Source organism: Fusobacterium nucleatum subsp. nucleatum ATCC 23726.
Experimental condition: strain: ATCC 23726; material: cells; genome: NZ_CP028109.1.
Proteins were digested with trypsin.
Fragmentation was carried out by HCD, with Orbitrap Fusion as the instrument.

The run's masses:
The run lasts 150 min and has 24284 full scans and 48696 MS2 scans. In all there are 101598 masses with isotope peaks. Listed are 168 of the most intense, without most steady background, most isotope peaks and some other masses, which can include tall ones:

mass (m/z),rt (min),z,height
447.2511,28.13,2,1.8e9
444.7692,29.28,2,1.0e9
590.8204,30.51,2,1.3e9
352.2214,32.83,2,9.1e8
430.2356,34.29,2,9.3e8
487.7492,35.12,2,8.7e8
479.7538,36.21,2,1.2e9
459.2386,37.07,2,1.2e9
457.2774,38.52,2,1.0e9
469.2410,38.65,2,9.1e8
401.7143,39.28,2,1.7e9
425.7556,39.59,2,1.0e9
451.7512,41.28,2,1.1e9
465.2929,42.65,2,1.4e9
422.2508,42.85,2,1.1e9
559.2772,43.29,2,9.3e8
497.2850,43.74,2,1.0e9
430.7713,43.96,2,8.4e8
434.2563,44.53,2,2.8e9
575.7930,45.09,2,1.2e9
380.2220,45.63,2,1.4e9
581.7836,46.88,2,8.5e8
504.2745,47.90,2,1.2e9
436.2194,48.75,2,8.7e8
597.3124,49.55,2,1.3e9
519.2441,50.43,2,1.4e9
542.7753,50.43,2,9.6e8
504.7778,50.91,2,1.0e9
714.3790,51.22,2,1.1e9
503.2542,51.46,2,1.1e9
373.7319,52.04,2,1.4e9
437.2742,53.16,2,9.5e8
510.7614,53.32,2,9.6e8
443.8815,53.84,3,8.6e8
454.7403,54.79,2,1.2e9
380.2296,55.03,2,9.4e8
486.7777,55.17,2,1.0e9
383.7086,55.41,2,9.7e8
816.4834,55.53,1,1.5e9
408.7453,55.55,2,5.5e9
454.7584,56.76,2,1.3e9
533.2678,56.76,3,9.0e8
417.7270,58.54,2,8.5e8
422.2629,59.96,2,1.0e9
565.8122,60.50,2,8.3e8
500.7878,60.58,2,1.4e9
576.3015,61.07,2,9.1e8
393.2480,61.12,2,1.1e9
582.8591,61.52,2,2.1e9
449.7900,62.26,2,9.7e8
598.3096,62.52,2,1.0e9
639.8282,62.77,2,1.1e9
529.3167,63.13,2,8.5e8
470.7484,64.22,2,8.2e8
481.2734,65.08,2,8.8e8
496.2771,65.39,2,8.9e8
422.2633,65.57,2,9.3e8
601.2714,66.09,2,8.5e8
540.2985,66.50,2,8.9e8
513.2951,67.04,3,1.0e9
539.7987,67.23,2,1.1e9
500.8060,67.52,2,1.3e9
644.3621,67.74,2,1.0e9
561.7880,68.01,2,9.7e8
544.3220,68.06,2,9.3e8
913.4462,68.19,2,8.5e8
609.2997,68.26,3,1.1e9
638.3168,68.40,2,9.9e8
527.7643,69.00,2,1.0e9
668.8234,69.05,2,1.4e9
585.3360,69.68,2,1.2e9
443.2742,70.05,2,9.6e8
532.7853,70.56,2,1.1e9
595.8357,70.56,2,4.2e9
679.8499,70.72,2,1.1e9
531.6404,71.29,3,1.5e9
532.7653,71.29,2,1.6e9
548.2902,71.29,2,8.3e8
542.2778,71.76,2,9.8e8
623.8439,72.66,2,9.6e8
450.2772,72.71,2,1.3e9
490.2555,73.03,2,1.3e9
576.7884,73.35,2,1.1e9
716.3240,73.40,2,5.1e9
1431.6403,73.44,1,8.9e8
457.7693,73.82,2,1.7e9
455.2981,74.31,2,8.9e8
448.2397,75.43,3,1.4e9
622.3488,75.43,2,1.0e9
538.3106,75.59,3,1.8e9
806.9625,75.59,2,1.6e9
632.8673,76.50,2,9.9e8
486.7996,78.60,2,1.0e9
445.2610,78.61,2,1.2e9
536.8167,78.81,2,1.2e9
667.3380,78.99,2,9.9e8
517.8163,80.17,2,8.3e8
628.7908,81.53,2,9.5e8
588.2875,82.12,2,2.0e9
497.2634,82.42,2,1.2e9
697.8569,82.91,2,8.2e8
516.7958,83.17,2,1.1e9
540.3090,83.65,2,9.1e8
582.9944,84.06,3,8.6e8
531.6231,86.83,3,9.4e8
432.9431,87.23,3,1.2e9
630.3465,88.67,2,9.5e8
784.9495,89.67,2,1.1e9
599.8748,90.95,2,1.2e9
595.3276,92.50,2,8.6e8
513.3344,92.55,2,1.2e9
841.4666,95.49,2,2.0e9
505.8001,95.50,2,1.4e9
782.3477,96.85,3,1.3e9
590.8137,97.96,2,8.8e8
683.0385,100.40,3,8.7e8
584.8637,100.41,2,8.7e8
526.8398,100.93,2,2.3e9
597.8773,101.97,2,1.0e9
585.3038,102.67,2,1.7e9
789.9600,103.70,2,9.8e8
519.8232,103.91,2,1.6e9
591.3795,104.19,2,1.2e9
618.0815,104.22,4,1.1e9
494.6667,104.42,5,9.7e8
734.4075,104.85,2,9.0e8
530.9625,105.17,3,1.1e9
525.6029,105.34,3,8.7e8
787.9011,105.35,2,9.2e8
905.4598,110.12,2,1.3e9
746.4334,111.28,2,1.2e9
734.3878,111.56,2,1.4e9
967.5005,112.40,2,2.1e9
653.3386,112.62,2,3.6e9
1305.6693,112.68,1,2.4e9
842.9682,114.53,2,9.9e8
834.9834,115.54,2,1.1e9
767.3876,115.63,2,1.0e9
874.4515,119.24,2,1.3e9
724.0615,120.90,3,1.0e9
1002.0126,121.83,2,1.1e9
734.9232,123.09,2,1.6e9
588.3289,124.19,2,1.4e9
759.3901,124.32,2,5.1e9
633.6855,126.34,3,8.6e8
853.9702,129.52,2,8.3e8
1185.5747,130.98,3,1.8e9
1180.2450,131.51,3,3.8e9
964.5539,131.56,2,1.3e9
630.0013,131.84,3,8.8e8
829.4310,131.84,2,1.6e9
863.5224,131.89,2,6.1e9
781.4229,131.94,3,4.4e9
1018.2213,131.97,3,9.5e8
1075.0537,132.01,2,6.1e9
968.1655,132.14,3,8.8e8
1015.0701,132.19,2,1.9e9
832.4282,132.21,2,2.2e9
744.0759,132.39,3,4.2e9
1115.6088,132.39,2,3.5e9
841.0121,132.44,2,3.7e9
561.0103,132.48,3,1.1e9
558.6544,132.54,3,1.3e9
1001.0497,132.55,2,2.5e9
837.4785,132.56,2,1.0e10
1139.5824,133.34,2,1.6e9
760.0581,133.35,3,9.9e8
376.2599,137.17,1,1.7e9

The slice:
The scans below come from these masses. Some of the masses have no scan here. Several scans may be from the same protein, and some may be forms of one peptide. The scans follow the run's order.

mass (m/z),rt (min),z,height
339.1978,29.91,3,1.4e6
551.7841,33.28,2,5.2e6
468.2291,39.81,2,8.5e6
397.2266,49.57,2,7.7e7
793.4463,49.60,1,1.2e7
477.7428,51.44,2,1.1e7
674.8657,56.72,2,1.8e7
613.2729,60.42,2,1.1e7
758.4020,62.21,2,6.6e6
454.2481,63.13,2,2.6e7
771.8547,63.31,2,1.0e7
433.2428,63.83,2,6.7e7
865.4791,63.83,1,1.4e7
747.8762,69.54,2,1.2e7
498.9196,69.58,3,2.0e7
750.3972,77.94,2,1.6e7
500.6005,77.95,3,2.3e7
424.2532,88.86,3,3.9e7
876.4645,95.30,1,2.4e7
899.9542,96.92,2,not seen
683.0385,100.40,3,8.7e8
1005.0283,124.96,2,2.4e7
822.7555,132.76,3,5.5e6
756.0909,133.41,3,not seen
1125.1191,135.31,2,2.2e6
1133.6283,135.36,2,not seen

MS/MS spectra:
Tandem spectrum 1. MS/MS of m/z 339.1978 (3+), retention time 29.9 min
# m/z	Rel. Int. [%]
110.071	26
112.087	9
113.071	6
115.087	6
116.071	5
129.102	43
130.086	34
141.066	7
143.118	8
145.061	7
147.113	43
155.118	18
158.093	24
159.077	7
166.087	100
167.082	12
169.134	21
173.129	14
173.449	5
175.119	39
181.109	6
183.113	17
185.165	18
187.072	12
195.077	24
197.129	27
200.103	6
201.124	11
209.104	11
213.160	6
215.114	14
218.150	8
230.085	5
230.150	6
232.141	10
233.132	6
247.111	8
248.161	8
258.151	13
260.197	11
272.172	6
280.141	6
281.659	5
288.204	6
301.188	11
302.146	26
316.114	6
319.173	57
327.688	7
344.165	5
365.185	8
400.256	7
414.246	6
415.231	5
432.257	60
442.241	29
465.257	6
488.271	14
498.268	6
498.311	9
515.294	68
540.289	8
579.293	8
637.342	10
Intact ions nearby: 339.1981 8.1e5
Sequence: unidentified

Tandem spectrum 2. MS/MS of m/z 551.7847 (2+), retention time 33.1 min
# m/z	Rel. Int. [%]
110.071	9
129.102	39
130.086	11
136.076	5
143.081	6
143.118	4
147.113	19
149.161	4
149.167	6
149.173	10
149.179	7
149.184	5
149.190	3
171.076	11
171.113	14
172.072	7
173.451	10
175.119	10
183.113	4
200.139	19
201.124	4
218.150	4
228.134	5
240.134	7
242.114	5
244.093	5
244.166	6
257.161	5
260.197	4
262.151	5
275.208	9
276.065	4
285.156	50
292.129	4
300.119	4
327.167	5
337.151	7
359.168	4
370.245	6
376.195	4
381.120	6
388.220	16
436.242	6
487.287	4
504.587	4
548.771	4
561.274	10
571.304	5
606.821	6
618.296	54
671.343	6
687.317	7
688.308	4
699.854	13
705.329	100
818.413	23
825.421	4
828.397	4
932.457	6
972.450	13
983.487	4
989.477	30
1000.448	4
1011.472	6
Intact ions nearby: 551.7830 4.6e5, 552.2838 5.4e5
Sequence: IGNLSGGQNSR
Certainty: near certain
Annotated peaks:
| m/z | ion |
|---|---|
| 143.118 | a2+ |
| 171.113 | b2+ |
| 172.072 | internal-GN |
| 175.119 | y1+ |
| 183.113 | internal-LS-H2O |
| 200.139 | internal-NL-CO |
| 201.124 | internal-LS |
| 228.134 | internal-NL |
| 257.161 | a3+ |
| 262.151 | y2+ |
| 285.156 | b3+ |
| 359.168 | y3-NH3+ |
| 376.195 | y3+ |
| 561.274 | y5+ |
| 618.296 | y6+ |
| 687.317 | y7-H2O+ |
| 688.308 | y7-NH3+ |
| 705.329 | y7+ |
| 818.413 | y8+ |
| 932.457 | y9+ |
| 972.450 | y10-NH3+ |
| 989.477 | y10+ |

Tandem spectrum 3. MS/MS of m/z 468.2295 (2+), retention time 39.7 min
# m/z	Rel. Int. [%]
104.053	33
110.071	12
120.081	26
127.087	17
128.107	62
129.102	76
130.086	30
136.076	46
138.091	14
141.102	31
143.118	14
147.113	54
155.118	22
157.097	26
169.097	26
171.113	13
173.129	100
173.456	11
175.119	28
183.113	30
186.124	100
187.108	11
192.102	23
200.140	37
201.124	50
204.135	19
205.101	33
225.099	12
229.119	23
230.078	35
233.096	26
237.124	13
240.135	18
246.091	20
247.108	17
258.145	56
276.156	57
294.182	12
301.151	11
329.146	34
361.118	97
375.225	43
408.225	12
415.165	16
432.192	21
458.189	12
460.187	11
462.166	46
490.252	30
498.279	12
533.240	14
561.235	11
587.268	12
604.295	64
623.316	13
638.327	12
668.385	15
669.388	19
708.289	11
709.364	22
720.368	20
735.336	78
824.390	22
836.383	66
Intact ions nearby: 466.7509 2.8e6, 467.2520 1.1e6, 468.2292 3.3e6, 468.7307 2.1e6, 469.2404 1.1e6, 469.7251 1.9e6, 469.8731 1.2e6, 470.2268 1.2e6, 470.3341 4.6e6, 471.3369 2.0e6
Sequence: VTMNDVEK
Certainty: near certain
Annotated peaks:
| m/z | ion |
|---|---|
| 104.053 | imm(M) |
| 129.102 | y1-H2O+ |
| 130.086 | y1-NH3+ |
| 147.113 | y1+ |
| 173.129 | a2+ |
| 183.113 | b2-H2O+ |
| 201.124 | b2+ |
| 258.145 | y2-H2O+ |
| 276.156 | y2+ |
| 329.146 | internal-NDV |
| 361.118 | internal-MND |
| 375.225 | y3+ |
| 458.189 | internal-NDVE |
| 460.187 | internal-MNDV |
| 462.166 | internal-TMND |
| 490.252 | y4+ |
| 533.240 | a5+ |
| 561.235 | b5+ |
| 587.268 | y5-NH3+ |
| 604.295 | y5+ |
| 735.336 | y6+ |
| 836.383 | y7+ |

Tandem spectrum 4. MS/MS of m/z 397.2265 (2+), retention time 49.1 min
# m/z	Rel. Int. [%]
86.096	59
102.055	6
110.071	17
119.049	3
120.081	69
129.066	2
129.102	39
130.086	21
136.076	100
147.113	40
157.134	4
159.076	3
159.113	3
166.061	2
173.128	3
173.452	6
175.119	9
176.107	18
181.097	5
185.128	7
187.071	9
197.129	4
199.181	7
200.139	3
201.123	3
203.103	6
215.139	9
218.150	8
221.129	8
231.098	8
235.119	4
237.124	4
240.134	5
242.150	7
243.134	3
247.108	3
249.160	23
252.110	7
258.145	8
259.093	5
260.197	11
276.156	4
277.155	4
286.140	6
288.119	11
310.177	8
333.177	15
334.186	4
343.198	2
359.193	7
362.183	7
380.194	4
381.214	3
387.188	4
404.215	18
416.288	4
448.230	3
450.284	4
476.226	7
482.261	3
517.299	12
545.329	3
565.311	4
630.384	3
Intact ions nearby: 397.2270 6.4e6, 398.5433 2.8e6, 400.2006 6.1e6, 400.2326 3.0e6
Sequence: YLLAGEK
Certainty: very likely
Annotated peaks:
| m/z | ion |
|---|---|
| 86.096 | imm(L/I) |
| 102.055 | imm(E) |
| 129.066 | internal-AG |
| 129.102 | y1-H2O+ |
| 130.086 | y1-NH3+ |
| 136.076 | imm(Y) |
| 147.113 | y1+ |
| 157.134 | internal-LA-CO |
| 159.076 | internal-GE-CO |
| 185.128 | internal-LA |
| 187.071 | internal-GE |
| 242.150 | internal-LAG |
| 249.160 | a2+ |
| 258.145 | y2-H2O+ |
| 276.156 | y2+ |
| 277.155 | b2+ |
| 333.177 | y3+ |
| 387.188 | y4-NH3+ |
| 404.215 | y4+ |
| 517.299 | y5+ |
| 630.384 | y6+ |

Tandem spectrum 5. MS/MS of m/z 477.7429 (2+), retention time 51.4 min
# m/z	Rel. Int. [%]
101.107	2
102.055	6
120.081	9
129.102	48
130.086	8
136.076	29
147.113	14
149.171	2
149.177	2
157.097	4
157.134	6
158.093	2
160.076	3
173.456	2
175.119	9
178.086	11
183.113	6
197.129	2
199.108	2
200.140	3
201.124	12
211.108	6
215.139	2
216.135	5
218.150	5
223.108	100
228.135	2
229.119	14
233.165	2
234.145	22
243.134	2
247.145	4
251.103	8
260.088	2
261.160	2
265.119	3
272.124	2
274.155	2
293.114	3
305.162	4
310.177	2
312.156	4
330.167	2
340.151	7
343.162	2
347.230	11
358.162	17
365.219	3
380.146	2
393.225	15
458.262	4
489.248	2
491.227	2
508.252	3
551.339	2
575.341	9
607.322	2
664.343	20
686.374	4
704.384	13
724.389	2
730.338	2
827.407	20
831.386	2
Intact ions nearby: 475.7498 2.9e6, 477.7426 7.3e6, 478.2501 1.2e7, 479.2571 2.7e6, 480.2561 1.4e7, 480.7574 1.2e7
Sequence: SYEVEISK
Certainty: near certain
Annotated peaks:
| m/z | ion |
|---|---|
| 101.107 | imm(K) |
| 102.055 | imm(E) |
| 129.102 | y1-H2O+ |
| 130.086 | y1-NH3+ |
| 136.076 | imm(Y) |
| 147.113 | y1+ |
| 183.113 | internal-IS-H2O |
| 201.124 | internal-IS |
| 211.108 | internal-EV-H2O |
| 215.139 | internal-EI-CO |
| 216.135 | y2-H2O+ |
| 223.108 | a2+ |
| 229.119 | internal-EV |
| 234.145 | y2+ |
| 243.134 | internal-EI |
| 251.103 | b2+ |
| 265.119 | internal-YE-CO |
| 293.114 | internal-YE |
| 312.156 | internal-EIS-H2O |
| 330.167 | internal-EIS |
| 340.151 | internal-EVE-H2O |
| 347.230 | y3+ |
| 358.162 | internal-EVE |
| 380.146 | b3+ |
| 458.262 | y4-H2O+ |
| 575.341 | y5+ |
| 686.374 | y6-H2O+ |
| 704.384 | y6+ |
Another precursor seems to contribute: KYGVDAFR, 2+, precursor 478.25. Ions: y1+ 175.119, y3+ 393.225, y4+ 508.252, y5+ 607.322, y6+ 664.343, y7+ 827.407

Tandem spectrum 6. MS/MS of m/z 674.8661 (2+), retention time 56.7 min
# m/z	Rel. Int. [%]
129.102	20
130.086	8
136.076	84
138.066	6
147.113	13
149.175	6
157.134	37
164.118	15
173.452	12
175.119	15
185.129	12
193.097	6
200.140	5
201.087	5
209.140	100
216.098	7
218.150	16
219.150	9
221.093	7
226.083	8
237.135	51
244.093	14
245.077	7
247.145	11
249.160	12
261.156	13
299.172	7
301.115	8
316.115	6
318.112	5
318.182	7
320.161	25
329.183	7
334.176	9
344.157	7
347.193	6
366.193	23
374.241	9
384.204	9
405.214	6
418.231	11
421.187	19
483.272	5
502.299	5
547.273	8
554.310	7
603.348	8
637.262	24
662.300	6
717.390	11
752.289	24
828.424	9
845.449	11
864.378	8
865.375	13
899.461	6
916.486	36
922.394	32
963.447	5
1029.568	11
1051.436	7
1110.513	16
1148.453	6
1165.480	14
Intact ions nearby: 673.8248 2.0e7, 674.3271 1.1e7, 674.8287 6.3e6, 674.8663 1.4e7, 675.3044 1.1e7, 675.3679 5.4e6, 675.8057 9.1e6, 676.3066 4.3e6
Sequence: VGYLAQNTQLNK
Certainty: near certain
Annotated peaks:
| m/z | ion |
|---|---|
| 129.102 | a2+ |
| 130.086 | y1-NH3+ |
| 136.076 | imm(Y) |
| 147.113 | y1+ |
| 261.156 | y2+ |
| 320.161 | b3+ |
| 334.176 | internal-GYL |
| 344.157 | internal-QNT |
| 374.241 | y3+ |
| 405.214 | internal-GYLA |
| 502.299 | y4+ |
| 603.348 | y5+ |
| 717.390 | y6+ |
| 828.424 | y7-NH3+ |
| 845.449 | y7+ |
| 899.461 | y8-NH3+ |
| 916.486 | y8+ |
| 1029.568 | y9+ |
Another precursor seems to contribute: HVFVAMDEAEAK, 2+, precursor 673.82. Ions: y2+ 218.150, b2+ 237.135, y3+ 347.193, b3+ 384.204, y4+ 418.231, b4+ 483.272, y5+ 547.273, b5+ 554.310, y6+ 662.300, y8+ 864.378, y9+ 963.447, y10+ 1110.513

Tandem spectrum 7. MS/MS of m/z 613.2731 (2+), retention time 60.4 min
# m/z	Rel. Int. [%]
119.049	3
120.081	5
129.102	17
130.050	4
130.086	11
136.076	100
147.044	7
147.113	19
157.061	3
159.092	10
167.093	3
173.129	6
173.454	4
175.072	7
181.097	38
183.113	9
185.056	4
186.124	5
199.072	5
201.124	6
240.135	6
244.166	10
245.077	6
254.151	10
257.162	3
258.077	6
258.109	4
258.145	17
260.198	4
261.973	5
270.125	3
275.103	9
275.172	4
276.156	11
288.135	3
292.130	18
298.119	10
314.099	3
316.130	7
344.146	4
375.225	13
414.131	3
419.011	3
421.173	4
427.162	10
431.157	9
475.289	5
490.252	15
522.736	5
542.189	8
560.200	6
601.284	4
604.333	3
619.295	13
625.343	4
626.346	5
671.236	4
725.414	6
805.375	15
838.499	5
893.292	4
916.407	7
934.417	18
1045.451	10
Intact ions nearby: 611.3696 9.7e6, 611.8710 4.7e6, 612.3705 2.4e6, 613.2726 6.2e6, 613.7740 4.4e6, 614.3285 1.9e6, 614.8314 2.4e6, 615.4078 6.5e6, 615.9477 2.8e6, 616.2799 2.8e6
Sequence: YQEWEDVEK
Certainty: near certain
Annotated peaks:
| m/z | ion |
|---|---|
| 129.102 | y1-H2O+ |
| 130.086 | y1-NH3+ |
| 136.076 | imm(Y) |
| 147.113 | y1+ |
| 159.092 | imm(W) |
| 245.077 | internal-ED |
| 258.109 | internal-QE |
| 258.145 | y2-H2O+ |
| 275.103 | b2-NH3+ |
| 276.156 | y2+ |
| 288.135 | internal-EW-CO |
| 292.130 | b2+ |
| 298.119 | internal-EW-H2O |
| 316.130 | internal-EW |
| 344.146 | internal-EDV |
| 375.225 | y3+ |
| 421.173 | b3+ |
| 431.157 | internal-WED |
| 490.252 | y4+ |
| 522.736 | y8-H2O++ |
| 560.200 | internal-EWED |
| 601.284 | y5-H2O+ |
| 619.295 | y5+ |
| 805.375 | y6+ |
| 916.407 | y7-H2O+ |
| 934.417 | y7+ |
| 1045.451 | y8-NH3+ |

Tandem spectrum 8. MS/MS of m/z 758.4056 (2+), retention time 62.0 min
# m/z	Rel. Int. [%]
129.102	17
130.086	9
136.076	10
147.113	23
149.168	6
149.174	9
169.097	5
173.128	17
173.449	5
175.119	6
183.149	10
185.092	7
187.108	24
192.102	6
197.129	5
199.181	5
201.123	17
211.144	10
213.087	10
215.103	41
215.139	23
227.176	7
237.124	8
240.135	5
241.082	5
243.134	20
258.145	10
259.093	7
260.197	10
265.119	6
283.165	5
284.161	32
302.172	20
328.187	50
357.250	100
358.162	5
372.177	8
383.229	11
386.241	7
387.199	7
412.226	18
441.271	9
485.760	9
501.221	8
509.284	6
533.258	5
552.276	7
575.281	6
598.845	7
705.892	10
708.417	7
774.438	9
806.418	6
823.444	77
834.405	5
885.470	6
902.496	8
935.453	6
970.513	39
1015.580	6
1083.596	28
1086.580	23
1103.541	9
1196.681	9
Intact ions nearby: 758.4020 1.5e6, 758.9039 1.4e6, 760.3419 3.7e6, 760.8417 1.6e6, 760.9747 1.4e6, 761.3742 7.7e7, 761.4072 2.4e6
Sequence: LEEEIQKIEEQK
Certainty: very likely
Annotated peaks:
| m/z | ion |
|---|---|
| 129.102 | y1-H2O+ |
| 130.086 | y1-NH3+ |
| 147.113 | y1+ |
| 215.139 | a2+ |
| 243.134 | b2+ |
| 258.145 | y2-NH3+ |
| 372.177 | b3+ |
| 501.221 | b4+ |
| 533.258 | y4+ |
| 774.438 | y6+ |
| 885.470 | y7-NH3+ |
| 902.496 | y7+ |
| 1015.580 | y8+ |

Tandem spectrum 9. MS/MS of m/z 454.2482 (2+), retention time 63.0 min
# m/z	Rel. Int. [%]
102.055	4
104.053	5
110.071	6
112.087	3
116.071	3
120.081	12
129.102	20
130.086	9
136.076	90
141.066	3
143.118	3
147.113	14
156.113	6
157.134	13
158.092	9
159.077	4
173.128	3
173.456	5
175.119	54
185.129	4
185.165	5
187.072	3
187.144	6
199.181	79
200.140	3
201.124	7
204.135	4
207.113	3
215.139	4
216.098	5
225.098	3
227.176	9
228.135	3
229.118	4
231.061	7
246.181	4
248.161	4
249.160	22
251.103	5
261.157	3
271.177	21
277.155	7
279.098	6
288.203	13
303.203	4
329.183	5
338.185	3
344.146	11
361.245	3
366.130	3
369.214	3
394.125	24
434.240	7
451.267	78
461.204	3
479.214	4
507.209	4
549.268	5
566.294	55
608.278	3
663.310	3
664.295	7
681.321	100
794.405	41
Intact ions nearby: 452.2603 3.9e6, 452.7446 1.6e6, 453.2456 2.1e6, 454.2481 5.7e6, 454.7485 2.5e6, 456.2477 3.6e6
Sequence: IIDDYIR
Certainty: near certain
Annotated peaks:
| m/z | ion |
|---|---|
| 112.087 | imm(R-NH3) |
| 136.076 | imm(Y) |
| 158.092 | y1-NH3+ |
| 175.119 | y1+ |
| 199.181 | a2+ |
| 201.124 | internal-ID-CO |
| 227.176 | b2+ |
| 229.118 | internal-ID |
| 231.061 | internal-DD |
| 249.160 | internal-YI-CO |
| 251.103 | internal-DY-CO |
| 271.177 | y2-NH3+ |
| 277.155 | internal-YI |
| 279.098 | internal-DY |
| 288.203 | y2+ |
| 344.146 | internal-IDD |
| 394.125 | internal-DDY |
| 434.240 | y3-NH3+ |
| 451.267 | y3+ |
| 507.209 | internal-IDDY |
| 549.268 | y4-NH3+ |
| 566.294 | y4+ |
| 663.310 | y5-H2O+ |
| 664.295 | y5-NH3+ |
| 681.321 | y5+ |
| 794.405 | y6+ |

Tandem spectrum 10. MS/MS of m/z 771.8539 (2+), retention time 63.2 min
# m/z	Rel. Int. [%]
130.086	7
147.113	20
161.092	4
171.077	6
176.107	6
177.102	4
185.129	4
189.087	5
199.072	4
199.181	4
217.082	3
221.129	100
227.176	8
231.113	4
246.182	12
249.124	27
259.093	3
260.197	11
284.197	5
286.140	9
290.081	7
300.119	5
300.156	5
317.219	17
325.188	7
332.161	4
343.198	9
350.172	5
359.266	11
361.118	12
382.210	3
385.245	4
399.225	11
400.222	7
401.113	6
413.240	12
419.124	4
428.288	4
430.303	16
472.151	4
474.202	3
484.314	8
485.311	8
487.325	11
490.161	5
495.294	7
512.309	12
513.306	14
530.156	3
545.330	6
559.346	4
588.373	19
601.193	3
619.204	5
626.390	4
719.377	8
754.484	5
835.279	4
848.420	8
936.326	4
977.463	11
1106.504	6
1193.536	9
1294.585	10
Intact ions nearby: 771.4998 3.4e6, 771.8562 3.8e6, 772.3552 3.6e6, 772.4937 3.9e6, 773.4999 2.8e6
Sequence: TFTSEEEC[Carbamidomethyl]EAIVK
Certainty: near certain
Annotated peaks:
| m/z | ion |
|---|---|
| 130.086 | y1-NH3+ |
| 147.113 | y1+ |
| 161.092 | internal-TS-CO |
| 171.077 | internal-TS-H2O |
| 185.129 | internal-AI |
| 189.087 | internal-TS |
| 199.072 | internal-SE-H2O |
| 217.082 | internal-SE |
| 221.129 | a2+ |
| 231.113 | b2-H2O+ |
| 246.182 | y2+ |
| 249.124 | b2+ |
| 259.093 | internal-EE |
| 284.197 | internal-AIV |
| 290.081 | internal-EC[Carbamidomethyl] |
| 332.161 | b3-H2O+ |
| 350.172 | b3+ |
| 359.266 | y3+ |
| 361.118 | internal-C[Carbamidomethyl]EA |
| 401.113 | internal-EEC[Carbamidomethyl]-H2O |
| 413.240 | internal-EAIV |
| 419.124 | internal-EEC[Carbamidomethyl] |
| 430.303 | y4+ |
| 474.202 | internal-C[Carbamidomethyl]EAI |
| 490.161 | internal-EC[Carbamidomethyl]EA |
| 559.346 | y5+ |
| 719.377 | y6+ |
| 848.420 | y7+ |
| 977.463 | y8+ |
| 1106.504 | y9+ |
| 1193.536 | y10+ |
| 1294.585 | y11+ |

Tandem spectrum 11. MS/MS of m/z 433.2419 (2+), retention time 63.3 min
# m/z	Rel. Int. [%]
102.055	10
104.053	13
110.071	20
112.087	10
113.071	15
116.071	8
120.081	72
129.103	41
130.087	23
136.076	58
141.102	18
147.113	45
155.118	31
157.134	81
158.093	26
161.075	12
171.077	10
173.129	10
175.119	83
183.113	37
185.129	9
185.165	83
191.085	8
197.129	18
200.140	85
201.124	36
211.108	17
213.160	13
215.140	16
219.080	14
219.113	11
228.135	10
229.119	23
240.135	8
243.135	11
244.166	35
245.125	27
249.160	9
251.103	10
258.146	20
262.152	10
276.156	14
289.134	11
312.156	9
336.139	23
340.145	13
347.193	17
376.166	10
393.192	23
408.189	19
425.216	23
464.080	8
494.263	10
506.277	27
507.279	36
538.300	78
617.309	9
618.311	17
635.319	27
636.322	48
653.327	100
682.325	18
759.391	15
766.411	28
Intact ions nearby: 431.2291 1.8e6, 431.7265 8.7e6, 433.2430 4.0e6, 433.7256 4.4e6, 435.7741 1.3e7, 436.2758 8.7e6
Sequence: VLDLYSR
Certainty: near certain
Annotated peaks:
| m/z | ion |
|---|---|
| 112.087 | imm(R-NH3) |
| 136.076 | imm(Y) |
| 158.093 | y1-NH3+ |
| 175.119 | y1+ |
| 185.165 | a2+ |
| 213.160 | b2+ |
| 245.125 | y2-NH3+ |
| 262.152 | y2+ |
| 408.189 | y3-NH3+ |
| 425.216 | y3+ |
| 538.300 | y4+ |
| 635.319 | y5-H2O+ |
| 653.327 | y5+ |
| 766.411 | y6+ |

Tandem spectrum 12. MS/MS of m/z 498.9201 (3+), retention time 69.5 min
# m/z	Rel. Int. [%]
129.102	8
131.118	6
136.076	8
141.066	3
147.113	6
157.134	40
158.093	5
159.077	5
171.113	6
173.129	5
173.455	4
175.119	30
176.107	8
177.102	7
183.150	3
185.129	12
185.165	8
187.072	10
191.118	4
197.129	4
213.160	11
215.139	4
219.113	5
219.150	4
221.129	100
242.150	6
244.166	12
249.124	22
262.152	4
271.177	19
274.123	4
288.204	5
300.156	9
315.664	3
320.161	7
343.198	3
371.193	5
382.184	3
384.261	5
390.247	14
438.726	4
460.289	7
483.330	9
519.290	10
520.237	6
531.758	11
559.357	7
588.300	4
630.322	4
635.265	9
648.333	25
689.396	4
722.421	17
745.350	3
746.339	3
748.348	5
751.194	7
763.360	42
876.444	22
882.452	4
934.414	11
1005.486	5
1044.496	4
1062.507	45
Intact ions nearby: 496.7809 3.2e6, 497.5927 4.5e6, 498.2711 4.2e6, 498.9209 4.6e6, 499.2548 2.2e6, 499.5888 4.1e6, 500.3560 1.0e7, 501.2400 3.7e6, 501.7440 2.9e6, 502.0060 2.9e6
Sequence: TFAIGEIDEESRK
Certainty: near certain
Annotated peaks:
| m/z | ion |
|---|---|
| 129.102 | y1-H2O+ |
| 147.113 | y1+ |
| 157.134 | internal-AI-CO |
| 159.077 | internal-GE-CO |
| 171.113 | internal-IG |
| 185.129 | internal-AI |
| 187.072 | internal-GE |
| 191.118 | internal-FA-CO |
| 219.113 | internal-FA |
| 221.129 | a2+ |
| 242.150 | internal-AIG |
| 249.124 | b2+ |
| 300.156 | internal-IGE |
| 315.664 | y5-H2O++ |
| 320.161 | b3+ |
| 371.193 | internal-AIGE |
| 382.184 | y6++ |
| 390.247 | y3+ |
| 438.726 | y7++ |
| 519.290 | y4+ |
| 531.758 | y9++ |
| 588.300 | y10++ |
| 630.322 | y5-H2O+ |
| 648.333 | y5+ |
| 745.350 | y6-H2O+ |
| 746.339 | y6-NH3+ |
| 763.360 | y6+ |
| 876.444 | y7+ |
| 1005.486 | y8+ |
| 1044.496 | y9-H2O+ |
| 1062.507 | y9+ |

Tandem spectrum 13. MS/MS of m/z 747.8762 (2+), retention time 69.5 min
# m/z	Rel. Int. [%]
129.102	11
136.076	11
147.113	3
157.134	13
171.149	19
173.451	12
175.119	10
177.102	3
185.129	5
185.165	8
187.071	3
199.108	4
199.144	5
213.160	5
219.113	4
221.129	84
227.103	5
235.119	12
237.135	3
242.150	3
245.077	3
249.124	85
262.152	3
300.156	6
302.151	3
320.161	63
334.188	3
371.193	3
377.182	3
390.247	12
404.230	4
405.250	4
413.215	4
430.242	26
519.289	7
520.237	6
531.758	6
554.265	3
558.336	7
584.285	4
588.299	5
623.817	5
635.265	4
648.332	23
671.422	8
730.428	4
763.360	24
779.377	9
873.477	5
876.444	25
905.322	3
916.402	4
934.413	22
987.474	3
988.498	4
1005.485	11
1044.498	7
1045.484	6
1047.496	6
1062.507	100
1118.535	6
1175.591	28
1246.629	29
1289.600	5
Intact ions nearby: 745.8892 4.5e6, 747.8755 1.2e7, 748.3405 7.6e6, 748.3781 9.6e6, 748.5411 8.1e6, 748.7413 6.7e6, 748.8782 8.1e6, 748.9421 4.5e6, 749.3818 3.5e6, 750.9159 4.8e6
Same neutral mass as scan 12, in a different charge state and at about the same time. Shared peaks include scan 12's y4+, y5+, y6+, y7+, y8+, y9+, y9++ and y10++.
Sequence: TFAIGEIDEESRK
Certainty: near certain
Annotated peaks:
| m/z | ion |
|---|---|
| 129.102 | y1-H2O+ |
| 147.113 | y1+ |
| 157.134 | internal-AI-CO |
| 185.129 | internal-AI |
| 187.071 | internal-GE |
| 219.113 | internal-FA |
| 221.129 | a2+ |
| 242.150 | internal-AIG |
| 245.077 | internal-DE |
| 249.124 | b2+ |
| 300.156 | internal-IGE |
| 302.151 | b3-H2O+ |
| 320.161 | b3+ |
| 371.193 | internal-AIGE |
| 390.247 | y3+ |
| 519.289 | y4+ |
| 531.758 | y9++ |
| 588.299 | y10++ |
| 623.817 | y11++ |
| 648.332 | y5+ |
| 763.360 | y6+ |
| 876.444 | y7+ |
| 987.474 | y8-H2O+ |
| 1005.485 | y8+ |
| 1044.498 | y9-H2O+ |
| 1045.484 | y9-NH3+ |
| 1062.507 | y9+ |
| 1175.591 | y10+ |
| 1246.629 | y11+ |
Another precursor seems to contribute: VVYSPHVYVC[Carbamidomethyl]SGC[Carbamidomethyl]GHEYNPEIGDEDSDIKPGTR, 5+, precursor 748.14. Ions: y1+ 175.119, b2+ 199.144, y4+ 430.242, y5+ 558.336, y6+ 671.422, y8+ 873.477, y12+ 1289.600

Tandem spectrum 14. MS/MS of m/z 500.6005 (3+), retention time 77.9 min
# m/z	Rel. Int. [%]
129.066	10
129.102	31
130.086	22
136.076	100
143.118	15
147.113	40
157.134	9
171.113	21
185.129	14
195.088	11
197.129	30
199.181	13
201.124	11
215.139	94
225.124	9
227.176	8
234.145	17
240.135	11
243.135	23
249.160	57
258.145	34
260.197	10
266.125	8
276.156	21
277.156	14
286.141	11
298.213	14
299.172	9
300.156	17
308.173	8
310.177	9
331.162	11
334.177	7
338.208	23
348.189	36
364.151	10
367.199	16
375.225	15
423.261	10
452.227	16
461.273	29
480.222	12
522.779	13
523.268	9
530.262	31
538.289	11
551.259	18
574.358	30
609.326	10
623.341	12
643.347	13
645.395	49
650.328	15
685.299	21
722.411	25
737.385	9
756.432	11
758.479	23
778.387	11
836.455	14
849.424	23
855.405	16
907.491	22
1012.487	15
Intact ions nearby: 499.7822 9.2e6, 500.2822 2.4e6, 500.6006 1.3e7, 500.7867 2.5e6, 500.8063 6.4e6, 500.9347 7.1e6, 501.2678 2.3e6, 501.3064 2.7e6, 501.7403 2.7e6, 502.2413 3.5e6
Sequence: LGDLGHAVQAYVEK
Certainty: near certain
Annotated peaks:
| m/z | ion |
|---|---|
| 129.102 | y1-H2O+ |
| 130.086 | y1-NH3+ |
| 136.076 | imm(Y) |
| 143.118 | a2+ |
| 147.113 | y1+ |
| 171.113 | b2+ |
| 258.145 | a3+ |
| 266.125 | internal-GHA |
| 276.156 | y2+ |
| 286.141 | b3+ |
| 299.172 | internal-AVQ |
| 308.173 | internal-LGH |
| 334.177 | internal-AYV |
| 375.225 | y3+ |
| 522.779 | y9++ |
| 538.289 | y4+ |
| 609.326 | y5+ |
| 737.385 | y6+ |
| 836.455 | y7+ |
| 907.491 | y8+ |
Another precursor seems to contribute: EIIALINSK, 2+, precursor 500.81. Ions: y2+ 234.145, b2+ 243.135, y3+ 348.189, y4+ 461.273, y5+ 574.358, y6+ 645.395, y7+ 758.479

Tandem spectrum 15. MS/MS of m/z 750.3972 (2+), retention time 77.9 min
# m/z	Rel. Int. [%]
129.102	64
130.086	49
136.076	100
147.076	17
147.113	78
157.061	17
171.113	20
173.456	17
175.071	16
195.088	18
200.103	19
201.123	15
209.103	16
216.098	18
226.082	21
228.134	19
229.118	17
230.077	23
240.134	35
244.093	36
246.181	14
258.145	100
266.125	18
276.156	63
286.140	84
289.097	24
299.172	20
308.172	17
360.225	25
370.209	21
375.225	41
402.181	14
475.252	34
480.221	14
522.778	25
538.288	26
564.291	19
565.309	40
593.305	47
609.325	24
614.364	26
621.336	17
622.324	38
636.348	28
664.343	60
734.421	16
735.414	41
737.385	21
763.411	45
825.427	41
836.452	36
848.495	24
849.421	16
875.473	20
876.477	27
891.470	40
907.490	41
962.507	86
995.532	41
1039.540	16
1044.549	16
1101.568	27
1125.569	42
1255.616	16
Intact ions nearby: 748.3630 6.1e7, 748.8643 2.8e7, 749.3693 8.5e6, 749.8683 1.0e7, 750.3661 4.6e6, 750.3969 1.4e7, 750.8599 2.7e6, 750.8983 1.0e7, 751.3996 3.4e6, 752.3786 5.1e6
The same neutral mass as scan 14, at another charge and at about the same time. Recurring here: that scan's y2+, y3+, y4+, y5+, y6+, y7+, y8+ and y9++.
Sequence: LGDLGHAVQAYVEK
Certainty: near certain
Annotated peaks:
| m/z | ion |
|---|---|
| 129.102 | y1-H2O+ |
| 130.086 | y1-NH3+ |
| 136.076 | imm(Y) |
| 147.113 | y1+ |
| 171.113 | b2+ |
| 195.088 | internal-GH |
| 200.103 | internal-QA |
| 201.123 | internal-DL-CO |
| 209.103 | internal-HA |
| 228.134 | internal-VQ |
| 229.118 | internal-DL |
| 258.145 | a3+ |
| 266.125 | internal-GHA |
| 276.156 | y2+ |
| 286.140 | b3+ |
| 299.172 | internal-AVQ |
| 308.172 | internal-LGH |
| 370.209 | internal-AVQA |
| 375.225 | y3+ |
| 522.778 | y9++ |
| 538.288 | y4+ |
| 565.309 | a6+ |
| 593.305 | b6+ |
| 609.325 | y5+ |
| 636.348 | a7+ |
| 664.343 | b7+ |
| 735.414 | a8+ |
| 737.385 | y6+ |
| 763.411 | b8+ |
| 836.452 | y7+ |
| 891.470 | b9+ |
| 907.490 | y8+ |
| 962.507 | b10+ |
| 1044.549 | y9+ |
| 1101.568 | y10+ |
| 1125.569 | b11+ |

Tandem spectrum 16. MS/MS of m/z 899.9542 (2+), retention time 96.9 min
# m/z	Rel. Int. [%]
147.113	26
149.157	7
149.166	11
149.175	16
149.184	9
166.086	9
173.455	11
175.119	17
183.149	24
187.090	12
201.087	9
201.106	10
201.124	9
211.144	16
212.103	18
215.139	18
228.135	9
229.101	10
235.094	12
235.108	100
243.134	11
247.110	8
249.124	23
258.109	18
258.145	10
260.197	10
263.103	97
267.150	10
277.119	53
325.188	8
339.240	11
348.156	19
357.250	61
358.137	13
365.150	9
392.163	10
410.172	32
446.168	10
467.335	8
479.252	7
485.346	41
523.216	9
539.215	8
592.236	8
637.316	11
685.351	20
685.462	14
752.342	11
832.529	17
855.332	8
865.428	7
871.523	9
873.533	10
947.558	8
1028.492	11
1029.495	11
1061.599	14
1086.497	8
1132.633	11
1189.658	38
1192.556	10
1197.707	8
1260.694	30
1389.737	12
Sequence: DFFEAGANDFSIKPIK
Certainty: near certain
Annotated peaks:
| m/z | ion |
|---|---|
| 147.113 | y1+ |
| 183.149 | internal-PI-CO |
| 201.087 | internal-EA |
| 201.124 | internal-SI |
| 211.144 | internal-PI |
| 235.108 | a2+ |
| 249.124 | internal-FE-CO |
| 258.109 | internal-EAG |
| 260.197 | y2+ |
| 263.103 | b2+ |
| 277.119 | internal-FE |
| 339.240 | y3-H2O+ |
| 348.156 | internal-FEA |
| 357.250 | y3+ |
| 358.137 | internal-GAND |
| 392.163 | b3-H2O+ |
| 410.172 | b3+ |
| 467.335 | y4-H2O+ |
| 485.346 | y4+ |
| 539.215 | b4+ |
| 592.236 | b5-H2O+ |
| 685.462 | y6+ |
| 832.529 | y7+ |
| 947.558 | y8+ |
| 1061.599 | y9+ |
| 1132.633 | y10+ |
| 1189.658 | y11+ |
| 1260.694 | y12+ |
| 1389.737 | y13+ |
Another precursor seems to contribute: MMNPMYYIDSNTSTK, 2+, precursor 898.39. Ions: y6+ 637.316, y7+ 752.342, y8+ 865.428, y9+ 1028.492

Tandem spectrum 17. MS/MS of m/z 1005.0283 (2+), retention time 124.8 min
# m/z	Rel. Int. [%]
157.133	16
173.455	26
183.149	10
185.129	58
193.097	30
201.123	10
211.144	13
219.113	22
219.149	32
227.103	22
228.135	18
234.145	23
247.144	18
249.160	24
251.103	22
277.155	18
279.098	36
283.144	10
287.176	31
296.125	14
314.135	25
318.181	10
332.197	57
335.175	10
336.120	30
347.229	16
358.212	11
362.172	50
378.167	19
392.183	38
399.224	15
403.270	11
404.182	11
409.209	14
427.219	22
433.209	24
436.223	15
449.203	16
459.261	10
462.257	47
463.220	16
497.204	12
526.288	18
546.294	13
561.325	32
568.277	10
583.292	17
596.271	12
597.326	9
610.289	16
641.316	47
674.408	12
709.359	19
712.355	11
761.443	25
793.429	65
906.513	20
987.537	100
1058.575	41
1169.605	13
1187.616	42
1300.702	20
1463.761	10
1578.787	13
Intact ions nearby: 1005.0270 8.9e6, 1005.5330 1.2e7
Sequence: IAFVDYIEAPESLVDLSK
Certainty: near certain
Annotated peaks:
| m/z | ion |
|---|---|
| 157.133 | a2+ |
| 185.129 | b2+ |
| 234.145 | y2+ |
| 296.125 | internal-PES-H2O |
| 314.135 | internal-PES |
| 318.181 | internal-AFV |
| 332.197 | b3+ |
| 347.229 | y3+ |
| 362.172 | internal-FVD |
| 378.167 | internal-VDY |
| 392.183 | internal-DYI |
| 427.219 | internal-PESL |
| 433.209 | internal-AFVD |
| 462.257 | y4+ |
| 526.288 | internal-PESLV |
| 546.294 | b5+ |
| 561.325 | y5+ |
| 641.316 | internal-PESLVD |
| 674.408 | y6+ |
| 709.359 | b6+ |
| 761.443 | y7+ |
| 987.537 | y9+ |
| 1058.575 | y10+ |
| 1169.605 | y11-H2O+ |
| 1187.616 | y11+ |
| 1300.702 | y12+ |
| 1463.761 | y13+ |
| 1578.787 | y14+ |

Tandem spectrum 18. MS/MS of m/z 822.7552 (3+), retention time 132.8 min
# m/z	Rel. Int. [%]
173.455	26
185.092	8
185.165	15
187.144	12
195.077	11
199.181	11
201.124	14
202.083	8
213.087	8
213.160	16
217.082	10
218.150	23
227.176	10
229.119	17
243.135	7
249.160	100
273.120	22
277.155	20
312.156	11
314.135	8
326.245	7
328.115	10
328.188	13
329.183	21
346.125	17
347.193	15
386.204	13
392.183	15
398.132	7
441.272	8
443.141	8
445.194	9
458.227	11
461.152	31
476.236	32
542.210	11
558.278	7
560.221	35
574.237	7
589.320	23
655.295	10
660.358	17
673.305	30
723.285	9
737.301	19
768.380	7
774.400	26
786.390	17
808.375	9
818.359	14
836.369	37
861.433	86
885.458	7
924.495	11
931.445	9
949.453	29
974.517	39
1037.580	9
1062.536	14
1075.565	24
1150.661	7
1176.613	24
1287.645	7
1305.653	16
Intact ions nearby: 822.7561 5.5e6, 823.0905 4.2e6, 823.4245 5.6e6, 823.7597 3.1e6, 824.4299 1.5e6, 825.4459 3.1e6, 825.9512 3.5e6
Sequence: YIDTEDVILVETTISNALEEAK
Certainty: near certain
Annotated peaks:
| m/z | ion |
|---|---|
| 185.165 | internal-VI-CO |
| 199.181 | internal-IL-CO |
| 201.124 | y2-NH3+ |
| 202.083 | internal-SN |
| 213.160 | internal-VI |
| 217.082 | internal-DT |
| 218.150 | y2+ |
| 227.176 | internal-IL |
| 229.119 | internal-ID |
| 243.135 | internal-LE |
| 249.160 | a2+ |
| 273.120 | internal-SNA |
| 277.155 | b2+ |
| 326.245 | internal-VIL |
| 328.115 | internal-DTE-H2O |
| 328.188 | internal-DVI |
| 329.183 | y3-H2O+ |
| 346.125 | internal-DTE |
| 347.193 | y3+ |
| 386.204 | internal-ISNA |
| 392.183 | b3+ |
| 441.272 | internal-DVIL |
| 445.194 | internal-TEDV |
| 458.227 | y4-H2O+ |
| 461.152 | internal-DTED |
| 476.236 | y4+ |
| 589.320 | y5+ |
| 660.358 | y6+ |
| 737.301 | b6+ |
| 774.400 | y7+ |
| 808.375 | a7+ |
| 818.359 | b7-H2O+ |
| 836.369 | b7+ |
| 861.433 | y8+ |
| 931.445 | b8-H2O+ |
| 949.453 | b8+ |
| 974.517 | y9+ |
| 1062.536 | b9+ |
| 1075.565 | y10+ |
| 1176.613 | y11+ |
| 1287.645 | y12-H2O+ |
| 1305.653 | y12+ |

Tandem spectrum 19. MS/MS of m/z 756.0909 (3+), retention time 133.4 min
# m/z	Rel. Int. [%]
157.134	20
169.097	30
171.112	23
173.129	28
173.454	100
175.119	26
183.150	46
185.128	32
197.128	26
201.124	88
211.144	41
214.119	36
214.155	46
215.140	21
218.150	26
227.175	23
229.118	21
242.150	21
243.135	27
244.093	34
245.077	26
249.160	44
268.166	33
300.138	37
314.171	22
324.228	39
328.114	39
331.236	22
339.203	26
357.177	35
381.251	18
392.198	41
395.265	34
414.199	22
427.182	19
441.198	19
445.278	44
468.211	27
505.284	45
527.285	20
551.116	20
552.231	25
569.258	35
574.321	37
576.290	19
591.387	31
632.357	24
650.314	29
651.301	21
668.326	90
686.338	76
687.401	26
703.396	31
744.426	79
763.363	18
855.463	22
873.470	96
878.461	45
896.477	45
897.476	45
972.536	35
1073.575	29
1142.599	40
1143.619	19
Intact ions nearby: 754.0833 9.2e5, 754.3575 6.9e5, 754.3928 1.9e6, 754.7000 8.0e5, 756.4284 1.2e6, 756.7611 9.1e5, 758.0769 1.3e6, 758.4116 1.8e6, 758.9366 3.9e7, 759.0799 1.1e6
Sequence: QIDETVPIIALTVEGLENIAK
Certainty: near certain
Annotated peaks:
| m/z | ion |
|---|---|
| 157.134 | internal-IA-CO |
| 171.112 | internal-GL |
| 183.150 | internal-PI-CO |
| 185.128 | internal-IA |
| 197.128 | internal-VP |
| 201.124 | y2-NH3+ |
| 211.144 | internal-PI |
| 214.155 | a2+ |
| 215.140 | internal-LT |
| 218.150 | y2+ |
| 227.175 | internal-II |
| 229.118 | internal-ID |
| 242.150 | b2+ |
| 243.135 | internal-LE |
| 244.093 | internal-EN |
| 245.077 | internal-DE |
| 324.228 | internal-PII |
| 331.236 | y3+ |
| 357.177 | b3+ |
| 395.265 | internal-PIIA |
| 414.199 | internal-GLEN |
| 445.278 | y4+ |
| 468.211 | b4-H2O+ |
| 569.258 | b5-H2O+ |
| 574.321 | y5+ |
| 668.326 | b6-H2O+ |
| 686.338 | b6+ |
| 687.401 | y6+ |
| 744.426 | y7+ |
| 855.463 | y8-H2O+ |
| 873.470 | y8+ |
| 878.461 | b8-H2O+ |
| 896.477 | b8+ |
| 897.476 | b8+ isotope |
| 972.536 | y9+ |
| 1073.575 | y10+ |

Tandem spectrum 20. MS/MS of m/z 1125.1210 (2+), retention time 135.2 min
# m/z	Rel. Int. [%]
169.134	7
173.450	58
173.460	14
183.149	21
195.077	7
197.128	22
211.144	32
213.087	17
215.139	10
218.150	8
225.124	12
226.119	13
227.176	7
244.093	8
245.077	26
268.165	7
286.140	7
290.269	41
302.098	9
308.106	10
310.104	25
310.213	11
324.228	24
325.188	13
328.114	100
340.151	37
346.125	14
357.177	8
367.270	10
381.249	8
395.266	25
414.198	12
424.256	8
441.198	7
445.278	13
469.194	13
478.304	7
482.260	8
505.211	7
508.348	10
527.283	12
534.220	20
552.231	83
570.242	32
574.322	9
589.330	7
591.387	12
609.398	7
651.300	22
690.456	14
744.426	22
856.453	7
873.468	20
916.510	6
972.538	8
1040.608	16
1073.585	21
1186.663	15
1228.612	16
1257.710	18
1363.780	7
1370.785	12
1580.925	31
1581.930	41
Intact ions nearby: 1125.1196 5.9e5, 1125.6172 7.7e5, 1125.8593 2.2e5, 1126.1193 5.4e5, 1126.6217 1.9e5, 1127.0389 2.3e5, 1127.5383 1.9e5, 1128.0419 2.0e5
Against scan 19, this peptide measures about 17.02 Da lighter. The peaks in common include that scan's y2+, y4+, y5+, y7+, y8+, y9+ and y10+. Shifted by that mass: that scan's b2+ to 225.124, b3+ to 340.151.
Sequence: [Gln->pyro-Glu]-QIDETVPIIALTVEGLENIAK
Certainty: near certain
Annotated peaks:
| m/z | ion |
|---|---|
| 197.128 | a2+ |
| 218.150 | y2+ |
| 225.124 | b2+ |
| 286.140 | internal-VEG |
| 310.213 | internal-VPI |
| 324.228 | internal-PII |
| 328.114 | internal-DET-H2O |
| 340.151 | b3+ |
| 346.125 | internal-DET |
| 357.177 | internal-LEN |
| 395.266 | internal-PIIA |
| 414.198 | internal-GLEN |
| 441.198 | a4+ |
| 445.278 | y4+ |
| 469.194 | b4+ |
| 508.348 | internal-PIIAL |
| 552.231 | b5-H2O+ |
| 570.242 | b5+ |
| 574.322 | y5+ |
| 609.398 | internal-PIIALT |
| 651.300 | b6-H2O+ |
| 744.426 | y7+ |
| 873.468 | y8+ |
| 972.538 | y9+ |
| 1073.585 | y10+ |
| 1186.663 | y11+ |
| 1257.710 | y12+ |
| 1370.785 | y13+ |
| 1580.925 | y15+ |
| 1581.930 | y15+ isotope |

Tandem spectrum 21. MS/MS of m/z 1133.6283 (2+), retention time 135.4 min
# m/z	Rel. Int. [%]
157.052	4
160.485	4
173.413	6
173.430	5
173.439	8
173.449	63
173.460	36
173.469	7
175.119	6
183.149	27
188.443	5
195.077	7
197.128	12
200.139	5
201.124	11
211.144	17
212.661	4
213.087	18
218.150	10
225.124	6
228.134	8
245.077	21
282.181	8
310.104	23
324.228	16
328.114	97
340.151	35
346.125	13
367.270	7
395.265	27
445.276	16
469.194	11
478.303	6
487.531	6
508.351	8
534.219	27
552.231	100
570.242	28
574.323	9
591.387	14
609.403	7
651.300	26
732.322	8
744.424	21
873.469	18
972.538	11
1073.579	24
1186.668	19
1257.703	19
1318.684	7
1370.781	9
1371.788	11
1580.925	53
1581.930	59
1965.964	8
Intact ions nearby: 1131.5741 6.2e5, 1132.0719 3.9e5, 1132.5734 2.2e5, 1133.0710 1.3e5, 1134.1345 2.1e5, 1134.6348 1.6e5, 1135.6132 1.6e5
Same neutral mass as scan 19, at another charge, but 2 min later. Recurring here: that scan's y2+, y4+, y5+, y7+, y8+, y9+ and y10+.
Sequence: QIDETVPIIALTVEGLENIAK
Certainty: near certain
Annotated peaks:
| m/z | ion |
|---|---|
| 200.139 | y2-H2O+ |
| 201.124 | y2-NH3+ |
| 218.150 | y2+ |
| 225.124 | b2-NH3+ |
| 324.228 | internal-PII |
| 328.114 | internal-DET-H2O |
| 340.151 | b3-NH3+ |
| 346.125 | internal-DET |
| 395.265 | internal-PIIA |
| 445.276 | y4+ |
| 469.194 | b4-NH3+ |
| 508.351 | internal-PIIAL |
| 570.242 | b5-NH3+ |
| 574.323 | y5+ |
| 744.424 | y7+ |
| 873.469 | y8+ |
| 972.538 | y9+ |
| 1073.579 | y10+ |
| 1186.668 | y11+ |
| 1257.703 | y12+ |
| 1370.781 | y13+ |
| 1371.788 | y13+ isotope |
| 1580.925 | y15+ |
| 1581.930 | y15+ isotope |

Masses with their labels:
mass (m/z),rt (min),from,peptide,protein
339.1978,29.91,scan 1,unknown,-
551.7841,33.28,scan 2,IGNLSGGQNSR,uup
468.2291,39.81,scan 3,VTMNDVEK,"Transcriptional regulator, Fis family (D5RB21)"
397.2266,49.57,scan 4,YLLAGEK,uup
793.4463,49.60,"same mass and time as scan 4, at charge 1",YLLAGEK,uup
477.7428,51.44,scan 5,SYEVEISK,"Transcriptional regulator, Fis family (D5RB21)"
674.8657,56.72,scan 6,VGYLAQNTQLNK,uup
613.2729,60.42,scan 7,YQEWEDVEK,uup
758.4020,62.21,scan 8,LEEEIQKIEEQK,uup
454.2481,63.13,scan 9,IIDDYIR,map
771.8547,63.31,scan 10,TFTSEEEC[Carbamidomethyl]EAIVK,"Transcriptional regulator, Fis family (D5RB21)"
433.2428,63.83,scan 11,VLDLYSR,Response regulator receiver domain protein (D5REI4)
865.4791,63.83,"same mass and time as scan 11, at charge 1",VLDLYSR,Response regulator receiver domain protein (D5REI4)
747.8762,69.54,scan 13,TFAIGEIDEESRK,map
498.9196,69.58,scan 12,TFAIGEIDEESRK,map
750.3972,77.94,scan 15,LGDLGHAVQAYVEK,map
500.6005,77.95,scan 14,LGDLGHAVQAYVEK,map
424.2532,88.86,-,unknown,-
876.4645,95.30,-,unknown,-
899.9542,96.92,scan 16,DFFEAGANDFSIKPIK,Response regulator receiver domain protein (D5REI4)
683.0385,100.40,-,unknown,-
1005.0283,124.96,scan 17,IAFVDYIEAPESLVDLSK,"Transcriptional regulator, Fis family (D5RB21)"
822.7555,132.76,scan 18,YIDTEDVILVETTISNALEEAK,"Transcriptional regulator, Fis family (D5RB21)"
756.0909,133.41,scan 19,QIDETVPIIALTVEGLENIAK,Response regulator receiver domain protein (D5REI4)
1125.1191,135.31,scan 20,[Gln->pyro-Glu]-QIDETVPIIALTVEGLENIAK,Response regulator receiver domain protein (D5REI4)
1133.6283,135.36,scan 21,QIDETVPIIALTVEGLENIAK,Response regulator receiver domain protein (D5REI4)

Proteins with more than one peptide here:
- Scans 2, 4, 6, 7 and 8: 5 peptides of ABC transporter, ATP-binding protein (uup, D5RCY8). These scans cover residues 75-86, 166-176, 570-581, 588-594 and 618-626 of its 631 residues.
- Scans 3, 5, 10, 17 and 18: 5 peptides of Transcriptional regulator, Fis family (HMPREF0397_0406, D5RB21). These scans cover residues 20-41, 93-110, 120-132, 159-166 and 218-225 of its 265 residues.
- Scans 9, 12, 13, 14 and 15: 3 peptides of Methionine aminopeptidase (map, D5RBQ2). These scans cover residues 44-50, 114-126 and 148-161 of its 254 residues.
- Scans 11, 16, 19, 20 and 21: 3 peptides of Response regulator receiver domain protein (HMPREF0397_1619, D5REI4). These scans cover residues 70-113 of its 204 residues.